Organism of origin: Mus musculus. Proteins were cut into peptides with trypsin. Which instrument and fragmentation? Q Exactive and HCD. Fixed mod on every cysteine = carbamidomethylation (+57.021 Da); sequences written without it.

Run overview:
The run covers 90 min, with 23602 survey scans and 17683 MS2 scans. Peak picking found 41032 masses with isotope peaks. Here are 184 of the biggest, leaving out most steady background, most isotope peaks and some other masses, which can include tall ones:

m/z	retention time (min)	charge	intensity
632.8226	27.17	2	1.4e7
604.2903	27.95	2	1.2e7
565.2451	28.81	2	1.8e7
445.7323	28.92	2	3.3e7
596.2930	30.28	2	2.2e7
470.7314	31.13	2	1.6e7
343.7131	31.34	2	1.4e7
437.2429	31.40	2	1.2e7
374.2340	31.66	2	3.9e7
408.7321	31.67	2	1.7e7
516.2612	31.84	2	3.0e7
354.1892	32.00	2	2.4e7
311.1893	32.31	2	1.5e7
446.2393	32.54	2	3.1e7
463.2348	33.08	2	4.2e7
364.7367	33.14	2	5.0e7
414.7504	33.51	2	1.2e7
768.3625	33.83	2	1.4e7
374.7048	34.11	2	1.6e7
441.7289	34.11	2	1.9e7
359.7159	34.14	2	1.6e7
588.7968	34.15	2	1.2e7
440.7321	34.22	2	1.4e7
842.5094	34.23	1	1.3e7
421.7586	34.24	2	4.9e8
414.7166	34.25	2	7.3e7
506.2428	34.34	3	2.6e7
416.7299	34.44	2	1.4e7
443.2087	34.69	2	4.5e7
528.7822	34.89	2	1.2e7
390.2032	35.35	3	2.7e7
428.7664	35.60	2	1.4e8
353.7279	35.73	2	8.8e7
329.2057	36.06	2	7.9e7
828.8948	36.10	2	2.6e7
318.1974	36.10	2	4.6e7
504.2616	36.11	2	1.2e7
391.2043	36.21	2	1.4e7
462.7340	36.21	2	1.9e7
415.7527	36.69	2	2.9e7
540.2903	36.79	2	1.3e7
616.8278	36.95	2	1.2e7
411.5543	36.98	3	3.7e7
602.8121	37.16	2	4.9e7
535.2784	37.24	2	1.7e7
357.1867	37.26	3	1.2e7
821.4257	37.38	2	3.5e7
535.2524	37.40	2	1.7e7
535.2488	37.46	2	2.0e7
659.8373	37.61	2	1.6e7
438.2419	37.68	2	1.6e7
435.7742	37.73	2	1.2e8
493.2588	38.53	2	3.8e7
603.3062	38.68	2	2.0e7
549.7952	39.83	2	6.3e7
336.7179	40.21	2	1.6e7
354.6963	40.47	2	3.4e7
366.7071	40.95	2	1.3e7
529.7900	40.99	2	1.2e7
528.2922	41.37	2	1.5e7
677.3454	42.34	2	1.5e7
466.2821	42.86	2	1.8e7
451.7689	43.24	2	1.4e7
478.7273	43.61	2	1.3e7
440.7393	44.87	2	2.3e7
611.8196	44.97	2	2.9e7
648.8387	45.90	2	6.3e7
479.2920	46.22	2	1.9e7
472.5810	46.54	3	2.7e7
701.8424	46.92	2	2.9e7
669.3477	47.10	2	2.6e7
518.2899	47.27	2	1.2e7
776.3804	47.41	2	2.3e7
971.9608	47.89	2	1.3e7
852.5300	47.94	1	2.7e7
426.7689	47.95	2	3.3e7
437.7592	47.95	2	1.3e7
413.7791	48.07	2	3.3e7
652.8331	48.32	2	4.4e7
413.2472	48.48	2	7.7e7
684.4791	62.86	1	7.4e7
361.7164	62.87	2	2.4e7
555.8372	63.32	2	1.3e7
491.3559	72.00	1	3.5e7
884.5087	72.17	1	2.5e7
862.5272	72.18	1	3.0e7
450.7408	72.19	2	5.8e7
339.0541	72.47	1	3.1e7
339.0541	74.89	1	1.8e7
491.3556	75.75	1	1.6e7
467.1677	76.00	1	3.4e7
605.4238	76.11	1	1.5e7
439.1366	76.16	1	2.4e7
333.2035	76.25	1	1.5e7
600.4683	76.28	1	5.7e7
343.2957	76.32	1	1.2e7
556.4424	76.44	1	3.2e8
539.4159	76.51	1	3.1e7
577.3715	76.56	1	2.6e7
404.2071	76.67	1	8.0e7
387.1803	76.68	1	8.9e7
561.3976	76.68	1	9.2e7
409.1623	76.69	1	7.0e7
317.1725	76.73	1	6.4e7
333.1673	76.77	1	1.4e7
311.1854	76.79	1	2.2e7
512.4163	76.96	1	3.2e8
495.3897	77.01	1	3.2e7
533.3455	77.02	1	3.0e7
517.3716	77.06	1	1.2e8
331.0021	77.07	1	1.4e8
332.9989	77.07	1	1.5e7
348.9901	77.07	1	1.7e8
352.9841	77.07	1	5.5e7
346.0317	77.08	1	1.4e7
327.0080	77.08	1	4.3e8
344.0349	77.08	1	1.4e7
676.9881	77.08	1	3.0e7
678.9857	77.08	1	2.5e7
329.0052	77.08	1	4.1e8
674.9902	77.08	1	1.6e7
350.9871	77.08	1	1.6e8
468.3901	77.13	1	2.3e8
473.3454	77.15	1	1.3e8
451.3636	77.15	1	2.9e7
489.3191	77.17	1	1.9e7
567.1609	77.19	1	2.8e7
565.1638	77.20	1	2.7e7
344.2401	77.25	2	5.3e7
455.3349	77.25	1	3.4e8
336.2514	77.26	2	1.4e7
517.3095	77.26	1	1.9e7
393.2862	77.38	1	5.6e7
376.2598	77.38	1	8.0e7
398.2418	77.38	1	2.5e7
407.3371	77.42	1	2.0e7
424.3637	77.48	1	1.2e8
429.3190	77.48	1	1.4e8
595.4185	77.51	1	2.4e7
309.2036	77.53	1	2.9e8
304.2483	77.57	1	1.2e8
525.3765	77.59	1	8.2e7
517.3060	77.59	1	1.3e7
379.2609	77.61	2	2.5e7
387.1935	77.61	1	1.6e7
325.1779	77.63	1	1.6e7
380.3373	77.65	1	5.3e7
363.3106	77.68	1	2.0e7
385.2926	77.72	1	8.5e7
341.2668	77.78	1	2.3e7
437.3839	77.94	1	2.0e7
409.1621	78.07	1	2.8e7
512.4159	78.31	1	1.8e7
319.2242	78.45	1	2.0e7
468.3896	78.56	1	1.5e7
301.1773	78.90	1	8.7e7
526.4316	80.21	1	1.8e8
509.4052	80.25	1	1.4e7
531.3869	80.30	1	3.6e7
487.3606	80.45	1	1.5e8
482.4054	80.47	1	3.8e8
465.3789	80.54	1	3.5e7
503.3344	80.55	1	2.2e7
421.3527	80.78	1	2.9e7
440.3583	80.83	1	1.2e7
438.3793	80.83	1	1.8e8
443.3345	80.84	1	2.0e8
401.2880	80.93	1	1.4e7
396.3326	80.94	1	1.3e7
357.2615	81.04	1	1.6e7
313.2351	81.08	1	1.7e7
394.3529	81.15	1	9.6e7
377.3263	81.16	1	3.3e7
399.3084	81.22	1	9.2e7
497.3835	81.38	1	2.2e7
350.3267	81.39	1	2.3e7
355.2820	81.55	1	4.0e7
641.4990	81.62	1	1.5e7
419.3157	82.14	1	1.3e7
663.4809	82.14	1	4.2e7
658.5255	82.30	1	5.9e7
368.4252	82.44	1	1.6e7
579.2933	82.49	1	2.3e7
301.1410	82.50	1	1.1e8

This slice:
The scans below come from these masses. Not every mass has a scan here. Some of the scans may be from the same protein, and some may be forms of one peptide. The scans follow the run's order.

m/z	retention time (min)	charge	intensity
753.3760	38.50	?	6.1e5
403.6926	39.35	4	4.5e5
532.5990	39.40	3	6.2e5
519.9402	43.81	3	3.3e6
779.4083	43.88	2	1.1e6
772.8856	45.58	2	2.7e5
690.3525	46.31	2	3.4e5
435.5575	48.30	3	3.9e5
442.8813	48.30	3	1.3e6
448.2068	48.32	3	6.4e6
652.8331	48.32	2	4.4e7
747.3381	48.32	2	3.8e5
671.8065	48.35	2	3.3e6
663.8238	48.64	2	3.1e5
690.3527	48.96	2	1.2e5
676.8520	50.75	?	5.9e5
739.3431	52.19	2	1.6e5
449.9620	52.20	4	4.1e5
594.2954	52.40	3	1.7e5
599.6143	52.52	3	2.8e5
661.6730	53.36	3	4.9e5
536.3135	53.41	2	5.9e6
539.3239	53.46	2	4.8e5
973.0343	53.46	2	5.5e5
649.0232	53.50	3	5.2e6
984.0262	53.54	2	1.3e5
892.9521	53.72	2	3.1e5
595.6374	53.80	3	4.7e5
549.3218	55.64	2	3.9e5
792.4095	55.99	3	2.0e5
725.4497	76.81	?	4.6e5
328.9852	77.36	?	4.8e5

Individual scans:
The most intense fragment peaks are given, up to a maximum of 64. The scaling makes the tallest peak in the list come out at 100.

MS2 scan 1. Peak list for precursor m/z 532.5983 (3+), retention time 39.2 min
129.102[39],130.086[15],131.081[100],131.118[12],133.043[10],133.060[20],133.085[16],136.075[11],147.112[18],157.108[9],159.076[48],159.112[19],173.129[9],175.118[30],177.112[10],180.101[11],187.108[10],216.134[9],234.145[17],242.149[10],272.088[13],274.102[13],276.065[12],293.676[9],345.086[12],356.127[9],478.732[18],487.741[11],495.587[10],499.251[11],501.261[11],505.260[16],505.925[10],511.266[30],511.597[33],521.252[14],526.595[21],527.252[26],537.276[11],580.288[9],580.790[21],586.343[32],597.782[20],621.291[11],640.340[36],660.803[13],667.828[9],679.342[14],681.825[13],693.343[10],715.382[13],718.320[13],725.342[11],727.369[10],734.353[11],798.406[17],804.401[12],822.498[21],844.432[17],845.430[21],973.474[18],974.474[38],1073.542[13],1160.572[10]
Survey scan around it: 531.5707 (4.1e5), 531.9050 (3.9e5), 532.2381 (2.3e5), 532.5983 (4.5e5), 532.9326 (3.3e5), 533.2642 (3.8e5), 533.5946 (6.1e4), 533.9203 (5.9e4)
Peak identities: nothing assigned
Top hit: unidentified

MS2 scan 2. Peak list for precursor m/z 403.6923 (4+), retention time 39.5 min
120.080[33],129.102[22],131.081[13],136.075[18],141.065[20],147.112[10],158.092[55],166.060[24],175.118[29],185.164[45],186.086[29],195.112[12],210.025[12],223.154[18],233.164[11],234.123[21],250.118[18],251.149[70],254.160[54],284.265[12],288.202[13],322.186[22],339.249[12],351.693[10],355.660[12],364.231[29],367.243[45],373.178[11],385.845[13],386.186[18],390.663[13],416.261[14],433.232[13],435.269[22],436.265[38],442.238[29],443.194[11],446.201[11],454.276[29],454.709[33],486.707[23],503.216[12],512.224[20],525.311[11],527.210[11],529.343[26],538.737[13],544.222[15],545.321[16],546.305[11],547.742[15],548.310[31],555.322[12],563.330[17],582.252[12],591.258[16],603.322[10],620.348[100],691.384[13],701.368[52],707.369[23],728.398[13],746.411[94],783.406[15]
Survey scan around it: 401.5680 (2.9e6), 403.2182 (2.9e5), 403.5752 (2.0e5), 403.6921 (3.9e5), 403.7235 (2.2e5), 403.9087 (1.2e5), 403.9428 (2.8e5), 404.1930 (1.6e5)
Peak identities: nothing assigned
Top hit: none found

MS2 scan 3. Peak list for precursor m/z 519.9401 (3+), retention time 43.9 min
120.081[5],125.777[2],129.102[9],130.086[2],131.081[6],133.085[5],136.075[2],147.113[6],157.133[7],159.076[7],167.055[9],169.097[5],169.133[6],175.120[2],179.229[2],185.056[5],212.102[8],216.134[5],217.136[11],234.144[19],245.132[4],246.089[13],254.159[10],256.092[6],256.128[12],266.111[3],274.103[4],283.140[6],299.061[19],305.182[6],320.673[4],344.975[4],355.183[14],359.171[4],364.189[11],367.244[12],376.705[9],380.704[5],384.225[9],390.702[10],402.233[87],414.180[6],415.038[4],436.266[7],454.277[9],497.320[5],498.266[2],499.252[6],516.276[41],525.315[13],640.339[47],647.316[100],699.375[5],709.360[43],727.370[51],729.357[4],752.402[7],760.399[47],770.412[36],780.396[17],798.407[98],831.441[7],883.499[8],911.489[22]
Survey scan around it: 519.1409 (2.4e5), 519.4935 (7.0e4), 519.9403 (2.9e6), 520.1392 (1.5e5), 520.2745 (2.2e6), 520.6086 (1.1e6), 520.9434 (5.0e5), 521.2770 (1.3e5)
Peak identities:
ion	m/z
y1-H2O+	129.10
y1-NH3+	130.09
int SA-CO	131.08
y1+	147.11
int SA	159.08
int PA	169.10
b3-H2O++	175.12
int NP	212.10
y2-H2O+	216.13
int IM-CO	217.14
y2+	234.14
int IM	245.13
int MN	246.09
b2+	254.16
int SAD-H2O	256.09
int PAS	256.13
int SAD	274.10
int NPA	283.14
y3+	305.18
b6++	320.67
b7-H2O++	355.18
int IMN	359.17
b7++	364.19
b3+	367.24
y7++	380.70
y4-H2O+	384.23
b8-H2O++	390.70
y4+	402.23
int MNPA	414.18
b4-H2O+	436.27
b4+	454.28
a5+	497.32
y5-H2O+	498.27
y5-NH3+	499.25
y5+	516.28
b5+	525.32
b6+	640.34
y6+	647.32
a7+	699.38
b7-H2O+	709.36
b7+	727.37
y7+	760.40
a8+	770.41
b8-H2O+	780.40
b8+	798.41
y8+	831.44
a9+	883.50
b9+	911.49
Top hit: RPISADSAIMNPASK
How sure: firm, 99%
Other candidates: none

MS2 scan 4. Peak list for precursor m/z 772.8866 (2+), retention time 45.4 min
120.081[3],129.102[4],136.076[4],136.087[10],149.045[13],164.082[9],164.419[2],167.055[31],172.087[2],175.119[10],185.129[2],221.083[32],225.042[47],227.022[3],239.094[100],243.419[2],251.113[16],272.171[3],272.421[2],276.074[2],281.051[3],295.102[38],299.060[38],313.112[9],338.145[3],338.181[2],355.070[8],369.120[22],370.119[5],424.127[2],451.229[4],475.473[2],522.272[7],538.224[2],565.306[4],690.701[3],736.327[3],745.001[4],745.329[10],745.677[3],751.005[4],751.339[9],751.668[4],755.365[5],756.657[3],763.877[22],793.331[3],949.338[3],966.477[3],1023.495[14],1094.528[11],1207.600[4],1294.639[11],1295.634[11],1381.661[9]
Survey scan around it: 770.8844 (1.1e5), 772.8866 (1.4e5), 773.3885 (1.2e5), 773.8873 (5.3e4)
Peak identities:
ion	m/z
Imm-Y	136.08
a1+	136.09
b1+	164.08
y1+	175.12
b2+	251.11
b3+	338.15
y2+	338.18
b4+	451.23
b5+	522.27
y4+	565.31
p-H2O++	763.88
y7+	966.48
y8+	1023.50
y9+	1094.53
b11+	1207.60
y11+	1294.64
y11+ isotope	1295.63
Top hit: (+26)-HSSLAGCQIINYR
How sure: fair, 75%
Other candidates: none

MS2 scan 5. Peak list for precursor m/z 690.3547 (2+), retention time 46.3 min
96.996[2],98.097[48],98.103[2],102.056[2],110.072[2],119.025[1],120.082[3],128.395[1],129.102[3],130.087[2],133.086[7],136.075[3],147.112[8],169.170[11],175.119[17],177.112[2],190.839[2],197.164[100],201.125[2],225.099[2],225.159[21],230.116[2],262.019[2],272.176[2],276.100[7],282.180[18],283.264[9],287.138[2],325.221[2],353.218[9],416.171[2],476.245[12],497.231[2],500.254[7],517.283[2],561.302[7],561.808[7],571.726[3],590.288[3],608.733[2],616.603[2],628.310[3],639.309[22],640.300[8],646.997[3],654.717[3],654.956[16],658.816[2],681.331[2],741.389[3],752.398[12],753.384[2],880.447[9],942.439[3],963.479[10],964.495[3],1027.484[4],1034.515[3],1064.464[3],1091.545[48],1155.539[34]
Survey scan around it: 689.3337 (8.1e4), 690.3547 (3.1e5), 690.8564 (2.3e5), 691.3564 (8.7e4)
Peak identities:
ion	m/z
a1+	98.10
Imm-Y	136.08
y1+	175.12
a2+	197.16
b2+	225.16
int M(ox)Q	276.10
b3+	282.18
a4+	325.22
b4+	353.22
y4+	476.25
b5+	500.25
b6+	628.31
y5+	639.31
b7+	741.39
y6+	752.40
y7+	880.45
y8+	1027.48
y10-CH4SO+	1091.55
y10+	1155.54
Top hit: (+26)-VVGAM(ox)QLYSVDR
How sure: good, 90%
Other candidates: none

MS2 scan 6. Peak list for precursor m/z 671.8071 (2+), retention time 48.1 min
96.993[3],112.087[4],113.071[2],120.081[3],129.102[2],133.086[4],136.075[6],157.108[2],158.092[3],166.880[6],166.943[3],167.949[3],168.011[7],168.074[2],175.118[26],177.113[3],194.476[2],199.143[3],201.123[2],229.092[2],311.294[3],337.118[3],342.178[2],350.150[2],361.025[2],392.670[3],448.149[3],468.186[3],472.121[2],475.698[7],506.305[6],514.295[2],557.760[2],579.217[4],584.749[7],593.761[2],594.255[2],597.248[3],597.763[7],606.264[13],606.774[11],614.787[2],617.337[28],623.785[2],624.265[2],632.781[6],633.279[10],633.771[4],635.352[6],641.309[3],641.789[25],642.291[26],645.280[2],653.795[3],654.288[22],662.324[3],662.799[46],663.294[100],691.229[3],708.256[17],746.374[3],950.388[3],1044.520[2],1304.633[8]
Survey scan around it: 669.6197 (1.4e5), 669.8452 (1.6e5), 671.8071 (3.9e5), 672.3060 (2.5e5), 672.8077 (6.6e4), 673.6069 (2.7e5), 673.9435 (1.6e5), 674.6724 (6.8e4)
Peak identities:
ion	m/z
Imm-R-NH3	112.09
Imm-F	120.08
y1-H2O+	157.11
y1-NH3+	158.09
y1+	175.12
b2+	229.09
b3+	342.18
y6-H2O++	392.67
y4+	506.31
y10++	557.76
y11-NH3++	606.26
y11++	614.79
y5-H2O+	617.34
y5+	635.35
p-H2O++	662.80
p-NH3++	663.29
b7-NH3+	691.23
b7+	708.26
b9+	950.39
Top hit: NNLAGAEELFAR and a calcium ion in place of two protons (+37.947 Da), position not fixed by the fragments
How sure: good, 90%
Other candidates: none

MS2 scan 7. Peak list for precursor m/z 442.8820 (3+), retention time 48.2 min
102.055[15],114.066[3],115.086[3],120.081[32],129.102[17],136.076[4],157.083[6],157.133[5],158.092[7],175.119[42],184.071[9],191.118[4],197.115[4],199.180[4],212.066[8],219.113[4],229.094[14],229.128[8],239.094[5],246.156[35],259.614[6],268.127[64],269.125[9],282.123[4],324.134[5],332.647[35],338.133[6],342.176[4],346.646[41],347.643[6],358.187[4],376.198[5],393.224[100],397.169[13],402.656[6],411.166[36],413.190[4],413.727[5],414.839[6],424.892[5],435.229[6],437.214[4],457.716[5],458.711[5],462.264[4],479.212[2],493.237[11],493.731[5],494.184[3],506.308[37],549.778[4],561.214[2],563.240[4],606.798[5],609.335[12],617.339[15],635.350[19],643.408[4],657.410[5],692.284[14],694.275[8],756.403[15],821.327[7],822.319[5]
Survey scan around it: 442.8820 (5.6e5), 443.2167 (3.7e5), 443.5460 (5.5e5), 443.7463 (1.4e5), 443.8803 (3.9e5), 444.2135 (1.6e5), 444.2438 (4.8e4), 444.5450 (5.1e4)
Against scan 6, this peptide measures about 15.98 Da lighter. Recurring here: scan 6's b2+, b3+, y1+, y4+ and y5+. Moved by the same mass, divided by the ion's charge: scan 6's y10++ to 549.78, y11++ to 606.80.
Peak identities:
ion	m/z
Imm-E	102.06
Imm-F	120.08
y1-NH3+	158.09
y1+	175.12
int FA-CO	191.12
y3++	197.12
b2-NH3+	212.07
int FA	219.11
b2+	229.09
y2-NH3+	229.13
y2+	246.16
b3+	342.18
y3-NH3+	376.20
y3+	393.22
p-NH3+++	437.21
y8++	457.72
y9++	493.24
y4+	506.31
y10++	549.78
y11++	606.80
y5-H2O+	617.34
y5+	635.35
b8+	821.33
Top hit: NNLAGAEELFAR plus a sodium ion in place of a proton (+21.982 Da), site not determined
How sure: good, 90%
Other candidates: none

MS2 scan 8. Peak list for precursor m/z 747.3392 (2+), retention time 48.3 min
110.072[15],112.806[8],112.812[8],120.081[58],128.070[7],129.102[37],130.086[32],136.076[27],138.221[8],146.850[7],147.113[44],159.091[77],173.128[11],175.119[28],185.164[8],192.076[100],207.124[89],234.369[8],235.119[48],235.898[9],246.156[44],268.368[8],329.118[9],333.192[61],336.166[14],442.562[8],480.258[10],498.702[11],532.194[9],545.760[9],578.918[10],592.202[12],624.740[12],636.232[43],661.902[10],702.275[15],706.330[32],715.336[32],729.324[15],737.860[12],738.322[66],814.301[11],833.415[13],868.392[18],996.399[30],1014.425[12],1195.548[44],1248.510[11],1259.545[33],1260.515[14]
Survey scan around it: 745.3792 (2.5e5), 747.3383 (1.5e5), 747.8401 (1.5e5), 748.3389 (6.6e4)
Peak identities:
ion	m/z
Imm-H	110.07
Imm-F	120.08
y1-H2O+	129.10
y1-NH3+	130.09
y1+	147.11
Imm-W	159.09
a2+	207.12
b2+	235.12
y2+	333.19
b3+	336.17
y3+	480.26
b9-H2O++	498.70
p-CH4SO++	715.34
b7+	814.30
b9-H2O+	996.40
b9+	1014.43
Top hit: (+26)-AHTM(ox)TDDVTFWK
How sure: fair, 70%
Other candidates: none

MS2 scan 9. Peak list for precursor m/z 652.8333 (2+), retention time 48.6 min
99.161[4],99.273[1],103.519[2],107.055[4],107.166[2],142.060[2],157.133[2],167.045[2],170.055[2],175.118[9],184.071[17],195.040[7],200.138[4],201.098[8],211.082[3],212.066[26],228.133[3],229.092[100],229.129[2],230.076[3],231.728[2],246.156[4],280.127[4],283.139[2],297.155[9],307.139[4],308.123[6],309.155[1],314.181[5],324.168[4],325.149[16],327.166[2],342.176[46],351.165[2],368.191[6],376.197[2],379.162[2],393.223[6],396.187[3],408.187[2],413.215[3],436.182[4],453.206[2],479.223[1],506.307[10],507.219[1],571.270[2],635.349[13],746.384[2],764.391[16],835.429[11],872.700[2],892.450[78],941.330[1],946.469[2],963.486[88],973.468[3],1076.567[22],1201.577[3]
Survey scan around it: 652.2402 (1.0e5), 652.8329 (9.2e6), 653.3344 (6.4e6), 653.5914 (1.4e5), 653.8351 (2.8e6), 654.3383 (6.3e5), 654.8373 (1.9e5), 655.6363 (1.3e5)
Against scan 7, this peptide measures about 21.97 Da lighter. Recurring here: that scan's b2+, b3+, y1+, y2+, y3+, y4+ and y5+.
Peak identities:
ion	m/z
y1+	175.12
int NL-CO	200.14
a2+	201.10
b2-H2O+	211.08
b2-NH3+	212.07
int NL	228.13
b2+	229.09
y2-NH3+	229.13
y2+	246.16
a3+	314.18
b3-H2O+	324.17
b3-NH3+	325.15
b3+	342.18
y3-NH3+	376.20
y3+	393.22
b4-NH3+	396.19
b4+	413.22
b5-NH3+	453.21
y4+	506.31
y5+	635.35
y6-H2O+	746.38
y6+	764.39
y7+	835.43
y8+	892.45
y9-NH3+	946.47
y9+	963.49
y10+	1076.57
Top hit: NNLAGAEELFAR
How sure: firm, 99%
Other candidates: none

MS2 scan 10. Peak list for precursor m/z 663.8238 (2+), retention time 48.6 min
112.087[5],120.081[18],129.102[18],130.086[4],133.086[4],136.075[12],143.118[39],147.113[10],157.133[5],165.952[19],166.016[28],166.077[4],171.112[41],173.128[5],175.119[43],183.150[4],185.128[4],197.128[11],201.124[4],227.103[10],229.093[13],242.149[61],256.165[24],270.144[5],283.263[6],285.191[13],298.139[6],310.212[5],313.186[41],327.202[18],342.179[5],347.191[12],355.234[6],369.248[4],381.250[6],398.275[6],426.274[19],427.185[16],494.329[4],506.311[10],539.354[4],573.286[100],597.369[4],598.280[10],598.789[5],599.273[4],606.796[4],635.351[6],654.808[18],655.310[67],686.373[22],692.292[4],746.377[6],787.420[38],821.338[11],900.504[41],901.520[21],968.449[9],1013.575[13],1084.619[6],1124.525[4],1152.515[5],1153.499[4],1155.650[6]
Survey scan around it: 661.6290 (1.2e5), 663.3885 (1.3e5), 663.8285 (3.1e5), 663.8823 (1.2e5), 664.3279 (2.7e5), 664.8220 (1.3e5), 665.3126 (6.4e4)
The same neutral mass as scan 7, at another charge and at about the same time. Recurring here: scan 7's b2+, b3+, b8+, y1+, y4+, y5+ and y11++.
Peak identities:
ion	m/z
Imm-R-NH3	112.09
Imm-F	120.08
y1+	175.12
b2+	229.09
int LAG	242.15
int LAGA	313.19
b3+	342.18
y4+	506.31
y11-NH3++	598.28
y11++	606.80
y5+	635.35
p-H2O++	654.81
p-NH3++	655.31
b7+	692.29
b8+	821.34
y9-NH3+	968.45
a11+	1124.53
b11+	1152.52
Top hit: NNLAGAEELFAR and a sodium ion in place of a proton (+21.982 Da), position not fixed by the fragments
How sure: good, 90%
Other candidates: none

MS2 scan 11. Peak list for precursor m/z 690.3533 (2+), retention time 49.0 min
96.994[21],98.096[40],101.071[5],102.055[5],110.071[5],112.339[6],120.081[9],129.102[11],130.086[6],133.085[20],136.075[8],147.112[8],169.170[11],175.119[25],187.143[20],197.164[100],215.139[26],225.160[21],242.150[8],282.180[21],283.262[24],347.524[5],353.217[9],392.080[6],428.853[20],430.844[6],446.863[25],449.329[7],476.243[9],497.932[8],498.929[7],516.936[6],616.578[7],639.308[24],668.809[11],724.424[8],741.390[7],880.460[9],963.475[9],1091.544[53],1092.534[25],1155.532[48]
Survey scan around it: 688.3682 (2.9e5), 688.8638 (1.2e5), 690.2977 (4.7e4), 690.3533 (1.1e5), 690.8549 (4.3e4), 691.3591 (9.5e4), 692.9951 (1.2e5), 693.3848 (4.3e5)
The same precursor as scan 5, but 3 min later. The peaks in common include scan 5's b3+, b4+, b7+, y1+, y4+, y5+, y7+ and y10+.
Peak identities:
ion	m/z
a1+	98.10
Imm-Q	101.07
Imm-Y	136.08
y1+	175.12
a2+	197.16
b2+	225.16
int QL	242.15
b3+	282.18
b4+	353.22
y4+	476.24
y5+	639.31
b7+	741.39
y7+	880.46
y10-CH4SO+	1091.54
y10+	1155.53
Top hit: (+26)-VVGAM(ox)QLYSVDR
How sure: good, 85%
Other candidates: none

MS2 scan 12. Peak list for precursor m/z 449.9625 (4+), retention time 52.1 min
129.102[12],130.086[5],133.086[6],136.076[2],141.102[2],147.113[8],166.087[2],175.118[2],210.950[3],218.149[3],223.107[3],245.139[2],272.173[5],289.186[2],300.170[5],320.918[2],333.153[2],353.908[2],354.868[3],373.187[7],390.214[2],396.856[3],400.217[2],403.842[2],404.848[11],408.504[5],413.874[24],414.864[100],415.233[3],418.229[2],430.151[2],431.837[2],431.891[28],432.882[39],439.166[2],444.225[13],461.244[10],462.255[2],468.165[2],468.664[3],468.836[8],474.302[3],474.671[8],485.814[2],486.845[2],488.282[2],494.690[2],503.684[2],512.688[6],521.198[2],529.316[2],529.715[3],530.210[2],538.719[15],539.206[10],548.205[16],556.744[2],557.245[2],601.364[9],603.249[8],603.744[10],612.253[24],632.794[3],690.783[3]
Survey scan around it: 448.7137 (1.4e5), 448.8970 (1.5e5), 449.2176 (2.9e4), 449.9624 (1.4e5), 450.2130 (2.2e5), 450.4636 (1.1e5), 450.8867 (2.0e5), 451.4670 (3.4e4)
Peak identities:
ion	m/z
y1-H2O+	129.10
y1-NH3+	130.09
Imm-Y	136.08
y1+	147.11
y2+	218.15
y3+	289.19
int FNA	333.15
b3-NH3+	373.19
b3+	390.21
y8++	439.17
b4-NH3+	444.23
b4+	461.24
y9-NH3++	494.69
y10-H2O++	529.72
y10-NH3++	530.21
y10++	538.72
y11-H2O++	603.25
y11-NH3++	603.74
y11++	612.25
Top hit: KFNALFAQGNYSEAAK with a calcium ion in place of two protons (+37.947 Da) (unlocalised)
How sure: good, 90%
Other candidates: none

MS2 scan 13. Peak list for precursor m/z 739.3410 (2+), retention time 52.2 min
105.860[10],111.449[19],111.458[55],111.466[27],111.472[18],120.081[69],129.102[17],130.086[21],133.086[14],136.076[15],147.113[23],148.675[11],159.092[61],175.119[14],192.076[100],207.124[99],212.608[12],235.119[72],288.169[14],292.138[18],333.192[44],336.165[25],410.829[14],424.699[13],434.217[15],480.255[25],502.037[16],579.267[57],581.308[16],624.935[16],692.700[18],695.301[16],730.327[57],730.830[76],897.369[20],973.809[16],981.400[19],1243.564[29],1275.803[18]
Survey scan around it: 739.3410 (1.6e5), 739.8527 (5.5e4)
Peak identities:
ion	m/z
Imm-F	120.08
y1-H2O+	129.10
y1-NH3+	130.09
y1+	147.11
Imm-W	159.09
a2+	207.12
b2+	235.12
y2+	333.19
b3+	336.17
y3+	480.26
y4+	581.31
p-NH3++	730.83
b8+	897.37
y10+	1243.56
Top hit: (+26)-AHTMTDDVTFWK
How sure: fair, 70%
Other candidates: none

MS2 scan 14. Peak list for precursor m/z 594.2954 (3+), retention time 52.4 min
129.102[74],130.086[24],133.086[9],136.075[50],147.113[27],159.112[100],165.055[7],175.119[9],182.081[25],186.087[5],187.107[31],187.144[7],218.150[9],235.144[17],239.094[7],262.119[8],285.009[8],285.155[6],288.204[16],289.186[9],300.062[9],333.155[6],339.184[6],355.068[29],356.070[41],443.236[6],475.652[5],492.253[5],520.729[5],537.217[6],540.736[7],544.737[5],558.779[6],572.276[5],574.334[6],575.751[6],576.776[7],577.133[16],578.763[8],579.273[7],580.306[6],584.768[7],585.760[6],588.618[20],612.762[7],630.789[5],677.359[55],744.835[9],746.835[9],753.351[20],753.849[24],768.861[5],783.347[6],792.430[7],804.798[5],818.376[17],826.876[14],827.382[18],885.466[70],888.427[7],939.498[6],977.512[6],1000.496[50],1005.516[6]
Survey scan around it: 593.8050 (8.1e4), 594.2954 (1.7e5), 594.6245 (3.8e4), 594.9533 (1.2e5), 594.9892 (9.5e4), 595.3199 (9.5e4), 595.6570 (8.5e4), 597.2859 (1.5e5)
Against scan 12, the neutral mass is about 15.96 Da lighter. Recurring here: scan 12's y1+, y2+ and y3+.
Peak identities:
ion	m/z
y1-H2O+	129.10
y1-NH3+	130.09
Imm-Y	136.08
y1+	147.11
y2+	218.15
y3+	289.19
int FNA	333.16
b4-H2O+	443.24
b5+	574.33
p-NH3+++	588.62
y14-NH3++	744.84
b13++	746.84
y14++	753.35
y14++ isotope	753.85
b7+	792.43
y15-NH3++	818.38
y15++	826.88
y15++ isotope	827.38
b9+	977.51
Top hit: KFNALFAQGNYSEAAK + a sodium ion in place of a proton (+21.982 Da) (site open)
How sure: good, 90%
Other candidates: none

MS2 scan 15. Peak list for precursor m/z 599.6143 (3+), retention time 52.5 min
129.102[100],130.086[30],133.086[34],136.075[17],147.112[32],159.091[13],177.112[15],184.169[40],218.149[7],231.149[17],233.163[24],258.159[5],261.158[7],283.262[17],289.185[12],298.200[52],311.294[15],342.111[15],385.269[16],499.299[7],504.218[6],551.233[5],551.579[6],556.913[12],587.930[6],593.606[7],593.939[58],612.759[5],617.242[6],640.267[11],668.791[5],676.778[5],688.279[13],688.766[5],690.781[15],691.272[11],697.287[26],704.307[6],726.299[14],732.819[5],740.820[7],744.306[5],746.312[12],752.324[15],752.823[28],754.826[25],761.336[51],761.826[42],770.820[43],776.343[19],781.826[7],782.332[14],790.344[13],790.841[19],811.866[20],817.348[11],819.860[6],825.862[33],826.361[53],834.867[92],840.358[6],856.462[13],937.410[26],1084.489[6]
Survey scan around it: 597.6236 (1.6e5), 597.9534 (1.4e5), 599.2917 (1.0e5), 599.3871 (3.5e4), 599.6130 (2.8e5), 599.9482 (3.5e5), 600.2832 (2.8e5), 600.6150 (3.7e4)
Peak identities: nothing assigned
Top hit: no peptide assigned

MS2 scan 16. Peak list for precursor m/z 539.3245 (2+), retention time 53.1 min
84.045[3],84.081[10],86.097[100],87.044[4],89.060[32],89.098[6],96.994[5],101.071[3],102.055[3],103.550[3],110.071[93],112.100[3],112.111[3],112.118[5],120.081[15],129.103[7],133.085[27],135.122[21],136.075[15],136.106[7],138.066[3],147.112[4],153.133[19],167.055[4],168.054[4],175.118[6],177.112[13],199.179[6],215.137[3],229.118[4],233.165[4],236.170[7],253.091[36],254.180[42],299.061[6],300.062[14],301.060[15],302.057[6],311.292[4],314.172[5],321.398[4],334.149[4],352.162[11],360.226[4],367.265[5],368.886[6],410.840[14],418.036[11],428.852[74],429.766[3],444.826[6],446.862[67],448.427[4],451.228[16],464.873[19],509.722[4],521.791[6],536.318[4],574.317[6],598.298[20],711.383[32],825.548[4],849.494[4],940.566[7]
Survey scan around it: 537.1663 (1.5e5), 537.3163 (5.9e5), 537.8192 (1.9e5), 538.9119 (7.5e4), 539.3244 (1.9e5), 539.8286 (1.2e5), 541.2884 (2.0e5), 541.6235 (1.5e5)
Peak identities:
ion	m/z
Imm-L/I	86.10
Imm-H	110.07
Imm-F	120.08
y1-H2O+	135.12
y1-NH3+	136.11
y1+	153.13
int IT	215.14
y2-H2O+	236.17
b2+	253.09
y2+	254.18
int DVV	314.17
b3-H2O+	334.15
b3+	352.16
int VFL	360.23
y3+	367.27
b4+	451.23
b5+	598.30
b6+	711.38
y7+	825.55
y8+	940.57
Top hit: HDVVFLITK(+6)
How sure: firm, 99%
Other candidates: none

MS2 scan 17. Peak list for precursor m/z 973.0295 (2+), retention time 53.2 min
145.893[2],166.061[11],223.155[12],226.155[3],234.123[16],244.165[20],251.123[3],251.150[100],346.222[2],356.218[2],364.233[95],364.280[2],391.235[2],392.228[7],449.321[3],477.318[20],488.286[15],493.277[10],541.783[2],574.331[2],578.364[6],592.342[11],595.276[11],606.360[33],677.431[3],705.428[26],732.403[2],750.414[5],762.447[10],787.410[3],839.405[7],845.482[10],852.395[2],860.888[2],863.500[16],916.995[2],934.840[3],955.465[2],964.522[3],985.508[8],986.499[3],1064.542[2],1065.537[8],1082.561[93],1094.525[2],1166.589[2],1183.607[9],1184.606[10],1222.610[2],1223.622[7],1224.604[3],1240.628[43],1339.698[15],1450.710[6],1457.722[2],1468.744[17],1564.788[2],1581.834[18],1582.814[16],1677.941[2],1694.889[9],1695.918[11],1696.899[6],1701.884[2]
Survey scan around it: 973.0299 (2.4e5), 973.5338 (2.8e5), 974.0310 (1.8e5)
Peak identities:
ion	m/z
a2+	223.16
y2-H2O+	226.16
y2+	244.17
b2+	251.15
b3-H2O+	346.22
int IIE	356.22
b3+	364.23
y3+	391.24
a4+	449.32
b4+	477.32
y4+	488.29
int HIIE	493.28
y10++	541.78
a5+	578.36
b5+	606.36
a6+	677.43
b6+	705.43
b7+	762.45
y7+	787.41
b8-H2O+	845.48
b8+	863.50
p-NH3++	964.52
y9+	985.51
y10-H2O+	1064.54
y10-NH3+	1065.54
y10+	1082.56
y11-NH3+	1166.59
y11+	1183.61
y11+ isotope	1184.61
y12-H2O+	1222.61
y12+	1240.63
y13+	1339.70
y14+	1468.74
y15-NH3+	1564.79
y15+	1581.83
b16+	1701.88
Top hit: LHIIEVGTPPTGNQPFPK
How sure: firm, 99%
Other candidates: none

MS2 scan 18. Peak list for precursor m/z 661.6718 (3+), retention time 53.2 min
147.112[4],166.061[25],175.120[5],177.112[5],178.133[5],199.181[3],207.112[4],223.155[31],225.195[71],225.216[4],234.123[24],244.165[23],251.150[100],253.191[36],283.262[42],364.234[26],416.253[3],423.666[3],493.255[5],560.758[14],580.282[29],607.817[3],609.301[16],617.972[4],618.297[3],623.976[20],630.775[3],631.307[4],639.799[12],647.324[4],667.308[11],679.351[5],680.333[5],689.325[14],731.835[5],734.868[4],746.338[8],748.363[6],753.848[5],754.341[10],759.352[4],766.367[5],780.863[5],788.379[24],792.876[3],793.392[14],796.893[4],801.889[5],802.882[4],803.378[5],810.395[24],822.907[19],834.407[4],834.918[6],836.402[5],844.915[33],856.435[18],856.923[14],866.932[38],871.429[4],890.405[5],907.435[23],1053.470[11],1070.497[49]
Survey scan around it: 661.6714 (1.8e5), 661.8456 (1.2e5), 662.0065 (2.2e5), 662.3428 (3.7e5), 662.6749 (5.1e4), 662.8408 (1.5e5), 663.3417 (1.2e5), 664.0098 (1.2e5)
Peak identities: nothing assigned
Top hit: no peptide assigned

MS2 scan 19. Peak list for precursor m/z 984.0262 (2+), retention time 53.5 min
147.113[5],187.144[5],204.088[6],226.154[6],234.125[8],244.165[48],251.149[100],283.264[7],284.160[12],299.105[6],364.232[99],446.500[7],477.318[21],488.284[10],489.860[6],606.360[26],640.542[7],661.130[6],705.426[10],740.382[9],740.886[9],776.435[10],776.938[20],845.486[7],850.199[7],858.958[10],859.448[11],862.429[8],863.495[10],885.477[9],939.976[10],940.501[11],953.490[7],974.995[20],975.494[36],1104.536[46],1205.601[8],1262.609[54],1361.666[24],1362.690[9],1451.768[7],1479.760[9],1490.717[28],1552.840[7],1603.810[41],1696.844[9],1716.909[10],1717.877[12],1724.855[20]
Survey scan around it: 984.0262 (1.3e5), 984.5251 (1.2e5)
Peak identities: nothing assigned
Top hit: no peptide assigned

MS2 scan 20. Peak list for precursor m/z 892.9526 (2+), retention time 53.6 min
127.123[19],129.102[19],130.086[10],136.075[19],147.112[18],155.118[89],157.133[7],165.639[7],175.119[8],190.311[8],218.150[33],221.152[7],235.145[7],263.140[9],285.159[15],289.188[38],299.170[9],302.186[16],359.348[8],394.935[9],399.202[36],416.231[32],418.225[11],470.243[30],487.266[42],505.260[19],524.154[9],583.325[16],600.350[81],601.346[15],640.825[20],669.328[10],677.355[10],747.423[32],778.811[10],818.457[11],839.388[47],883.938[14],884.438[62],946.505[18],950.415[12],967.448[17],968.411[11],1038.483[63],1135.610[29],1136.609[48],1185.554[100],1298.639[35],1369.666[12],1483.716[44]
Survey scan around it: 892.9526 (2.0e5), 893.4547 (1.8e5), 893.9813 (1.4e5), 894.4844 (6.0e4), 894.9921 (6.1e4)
Against scan 14, this peptide measures about 4.03 Da heavier. Recurring here: scan 14's y1+, y2+ and y3+.
Peak identities:
ion	m/z
a1+	127.12
y1-H2O+	129.10
y1-NH3+	130.09
Imm-Y	136.08
y1+	147.11
b1+	155.12
y2+	218.15
b2-NH3+	285.16
y3+	289.19
int NAL	299.17
b2+	302.19
b3-NH3+	399.20
b3+	416.23
y4+	418.23
b4-NH3+	470.24
b4+	487.27
y5+	505.26
b5-NH3+	583.33
b5+	600.35
b11++	640.83
b6+	747.42
b7+	818.46
y8+	839.39
p-H2O++	883.94
p-NH3++	884.44
b8+	946.51
y9-NH3+	950.42
y9+	967.45
y10+	1038.48
y11+	1185.55
y12+	1298.64
y13+	1369.67
y14+	1483.72
Top hit: (+26)-KFNALFAQGNYSEAAK
How sure: good, 90%
Other candidates: none

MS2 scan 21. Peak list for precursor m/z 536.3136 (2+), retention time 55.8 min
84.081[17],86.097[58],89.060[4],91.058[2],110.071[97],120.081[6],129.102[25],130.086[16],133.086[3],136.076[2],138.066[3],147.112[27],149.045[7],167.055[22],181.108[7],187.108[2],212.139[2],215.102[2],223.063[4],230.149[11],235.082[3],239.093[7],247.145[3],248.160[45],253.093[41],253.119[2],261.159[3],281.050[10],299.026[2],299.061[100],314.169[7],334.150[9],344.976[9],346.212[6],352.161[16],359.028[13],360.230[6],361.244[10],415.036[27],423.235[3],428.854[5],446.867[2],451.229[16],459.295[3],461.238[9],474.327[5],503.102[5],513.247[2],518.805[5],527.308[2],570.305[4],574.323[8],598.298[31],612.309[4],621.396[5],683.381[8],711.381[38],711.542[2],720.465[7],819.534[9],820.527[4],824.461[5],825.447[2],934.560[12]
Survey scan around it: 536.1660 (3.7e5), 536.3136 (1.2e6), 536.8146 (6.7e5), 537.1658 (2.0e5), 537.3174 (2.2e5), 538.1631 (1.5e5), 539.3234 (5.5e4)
Against scan 16, the neutral mass is about 6.02 Da lighter. Recurring here: that scan's b2+, b3+, b4+, b5+ and b6+. Moved by the same mass: that scan's y1+ to 147.11, y2+ to 248.16, y3+ to 361.24, y7+ to 819.53, y8+ to 934.56.
Peak identities:
ion	m/z
Imm-K-NH3	84.08
Imm-L/I	86.10
Imm-H	110.07
Imm-F	120.08
y1-H2O+	129.10
y1-NH3+	130.09
y1+	147.11
int DV-CO	187.11
int DV	215.10
y2-H2O+	230.15
b2-H2O+	235.08
int VF	247.15
y2+	248.16
b2+	253.09
int FL	261.16
int DVV	314.17
b3-H2O+	334.15
int VVF	346.21
b3+	352.16
int VFL	360.23
y3+	361.24
a4+	423.24
b4+	451.23
int VVFL	459.30
int DVVF	461.24
y4+	474.33
p-H2O++	527.31
a5+	570.31
b5+	598.30
y5+	621.40
b6+	711.38
y6+	720.47
y7+	819.53
b7+	824.46
y8+	934.56
Top hit: HDVVFLITK
How sure: firm, 99%
Other candidates: none

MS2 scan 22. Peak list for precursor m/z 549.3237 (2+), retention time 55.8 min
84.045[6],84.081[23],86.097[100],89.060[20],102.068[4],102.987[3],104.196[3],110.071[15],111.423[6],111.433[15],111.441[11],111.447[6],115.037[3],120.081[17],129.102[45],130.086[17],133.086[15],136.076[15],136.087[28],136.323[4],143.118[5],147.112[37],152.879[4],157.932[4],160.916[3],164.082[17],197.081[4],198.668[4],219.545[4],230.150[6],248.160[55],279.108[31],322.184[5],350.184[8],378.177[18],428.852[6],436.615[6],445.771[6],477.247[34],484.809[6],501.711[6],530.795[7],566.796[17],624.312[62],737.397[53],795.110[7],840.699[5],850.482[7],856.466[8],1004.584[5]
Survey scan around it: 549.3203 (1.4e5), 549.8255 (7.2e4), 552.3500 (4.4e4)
Against scan 21, the neutral mass is about 26.02 Da heavier. Shared peaks include that scan's y1+ and y2+. Moved by the same mass: that scan's b2+ to 279.11, b3+ to 378.18, b4+ to 477.25, b5+ to 624.31, b6+ to 737.40.
Peak identities:
ion	m/z
Imm-K-NH3	84.08
Imm-L/I	86.10
Imm-H	110.07
Imm-F	120.08
y1-H2O+	129.10
y1-NH3+	130.09
a1+	136.09
y1+	147.11
b1+	164.08
y2-H2O+	230.15
y2+	248.16
b2+	279.11
a3+	350.18
b3+	378.18
b4+	477.25
b5+	624.31
b6+	737.40
b7+	850.48
Top hit: (+26)-HDVVFLITK
How sure: good, 90%
Other candidates: none

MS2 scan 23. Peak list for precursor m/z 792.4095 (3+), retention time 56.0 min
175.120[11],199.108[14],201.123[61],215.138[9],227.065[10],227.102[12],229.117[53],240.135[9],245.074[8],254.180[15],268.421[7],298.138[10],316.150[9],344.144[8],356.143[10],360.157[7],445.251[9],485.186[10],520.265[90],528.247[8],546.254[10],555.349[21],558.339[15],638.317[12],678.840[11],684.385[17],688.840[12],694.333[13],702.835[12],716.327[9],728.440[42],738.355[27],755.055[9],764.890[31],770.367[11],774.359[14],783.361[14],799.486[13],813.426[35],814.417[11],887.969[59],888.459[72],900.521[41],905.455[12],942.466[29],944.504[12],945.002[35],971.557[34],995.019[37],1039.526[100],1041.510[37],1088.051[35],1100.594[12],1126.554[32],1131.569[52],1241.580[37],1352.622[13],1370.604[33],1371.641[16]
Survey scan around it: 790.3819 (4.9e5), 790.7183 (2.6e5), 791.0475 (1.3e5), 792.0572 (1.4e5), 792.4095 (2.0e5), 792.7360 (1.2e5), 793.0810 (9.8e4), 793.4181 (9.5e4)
Peak identities: nothing assigned
Top hit: none found

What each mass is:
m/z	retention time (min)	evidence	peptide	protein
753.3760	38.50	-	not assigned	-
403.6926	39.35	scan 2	not assigned	-
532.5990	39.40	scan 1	not assigned	-
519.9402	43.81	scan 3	RPISADSAIMNPASK	Cltc
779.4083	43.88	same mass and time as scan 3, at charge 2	RPISADSAIMNPASK	Cltc
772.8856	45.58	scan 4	(+26)-HSSLAGCQIINYR (uncertain)	Cltc, if the peptide is right
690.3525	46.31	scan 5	(+26)-VVGAM(ox)QLYSVDR	Cltc
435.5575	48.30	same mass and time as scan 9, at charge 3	NNLAGAEELFAR	Cltc
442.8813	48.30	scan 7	NNLAGAEELFAR, carrying a sodium ion in place of a proton (+21.982 Da) at an undetermined site	Cltc
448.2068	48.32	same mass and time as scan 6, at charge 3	NNLAGAEELFAR with a calcium ion in place of two protons (+37.947 Da) (unlocalised)	Cltc
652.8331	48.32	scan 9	NNLAGAEELFAR	Cltc
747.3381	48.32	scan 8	(+26)-AHTM(ox)TDDVTFWK (uncertain)	Cltc, if the peptide is right
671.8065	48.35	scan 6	NNLAGAEELFAR + a calcium ion in place of two protons (+37.947 Da) (site open)	Cltc
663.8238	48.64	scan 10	NNLAGAEELFAR and a sodium ion in place of a proton (+21.982 Da), position not fixed by the fragments	Cltc
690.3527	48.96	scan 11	(+26)-VVGAM(ox)QLYSVDR	Cltc
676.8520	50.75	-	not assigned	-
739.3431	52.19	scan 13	(+26)-AHTMTDDVTFWK (uncertain)	Cltc, if the peptide is right
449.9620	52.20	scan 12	KFNALFAQGNYSEAAK + a calcium ion in place of two protons (+37.947 Da) (site open)	Cltc
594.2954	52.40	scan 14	KFNALFAQGNYSEAAK + a sodium ion in place of a proton (+21.982 Da) (site open)	Cltc
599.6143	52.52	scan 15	not assigned	-
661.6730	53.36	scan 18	not assigned	-
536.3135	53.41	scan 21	HDVVFLITK	Cltc
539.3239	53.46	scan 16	HDVVFLITK(+6)	Cltc
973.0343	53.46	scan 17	LHIIEVGTPPTGNQPFPK	Cltc
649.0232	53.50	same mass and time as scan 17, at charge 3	LHIIEVGTPPTGNQPFPK	Cltc
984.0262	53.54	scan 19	not assigned	-
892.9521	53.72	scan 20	(+26)-KFNALFAQGNYSEAAK	Cltc
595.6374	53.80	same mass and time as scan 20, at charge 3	(+26)-KFNALFAQGNYSEAAK	Cltc
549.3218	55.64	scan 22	(+26)-HDVVFLITK	Cltc
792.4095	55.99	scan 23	not assigned	-
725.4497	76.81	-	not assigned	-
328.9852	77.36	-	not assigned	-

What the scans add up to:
- Scans 3, 5, 6, 7, 9, 10, 11, 12, 14, 16, 17, 20, 21 and 22: 6 peptides of Clathrin heavy chain 1 (Cltc, Q68FD5). These scans cover residues 64-78, 177-188, 228-245, 270-278 and 355-382 of its 1675 residues. Scans 4, 8 and 13 may belong here too.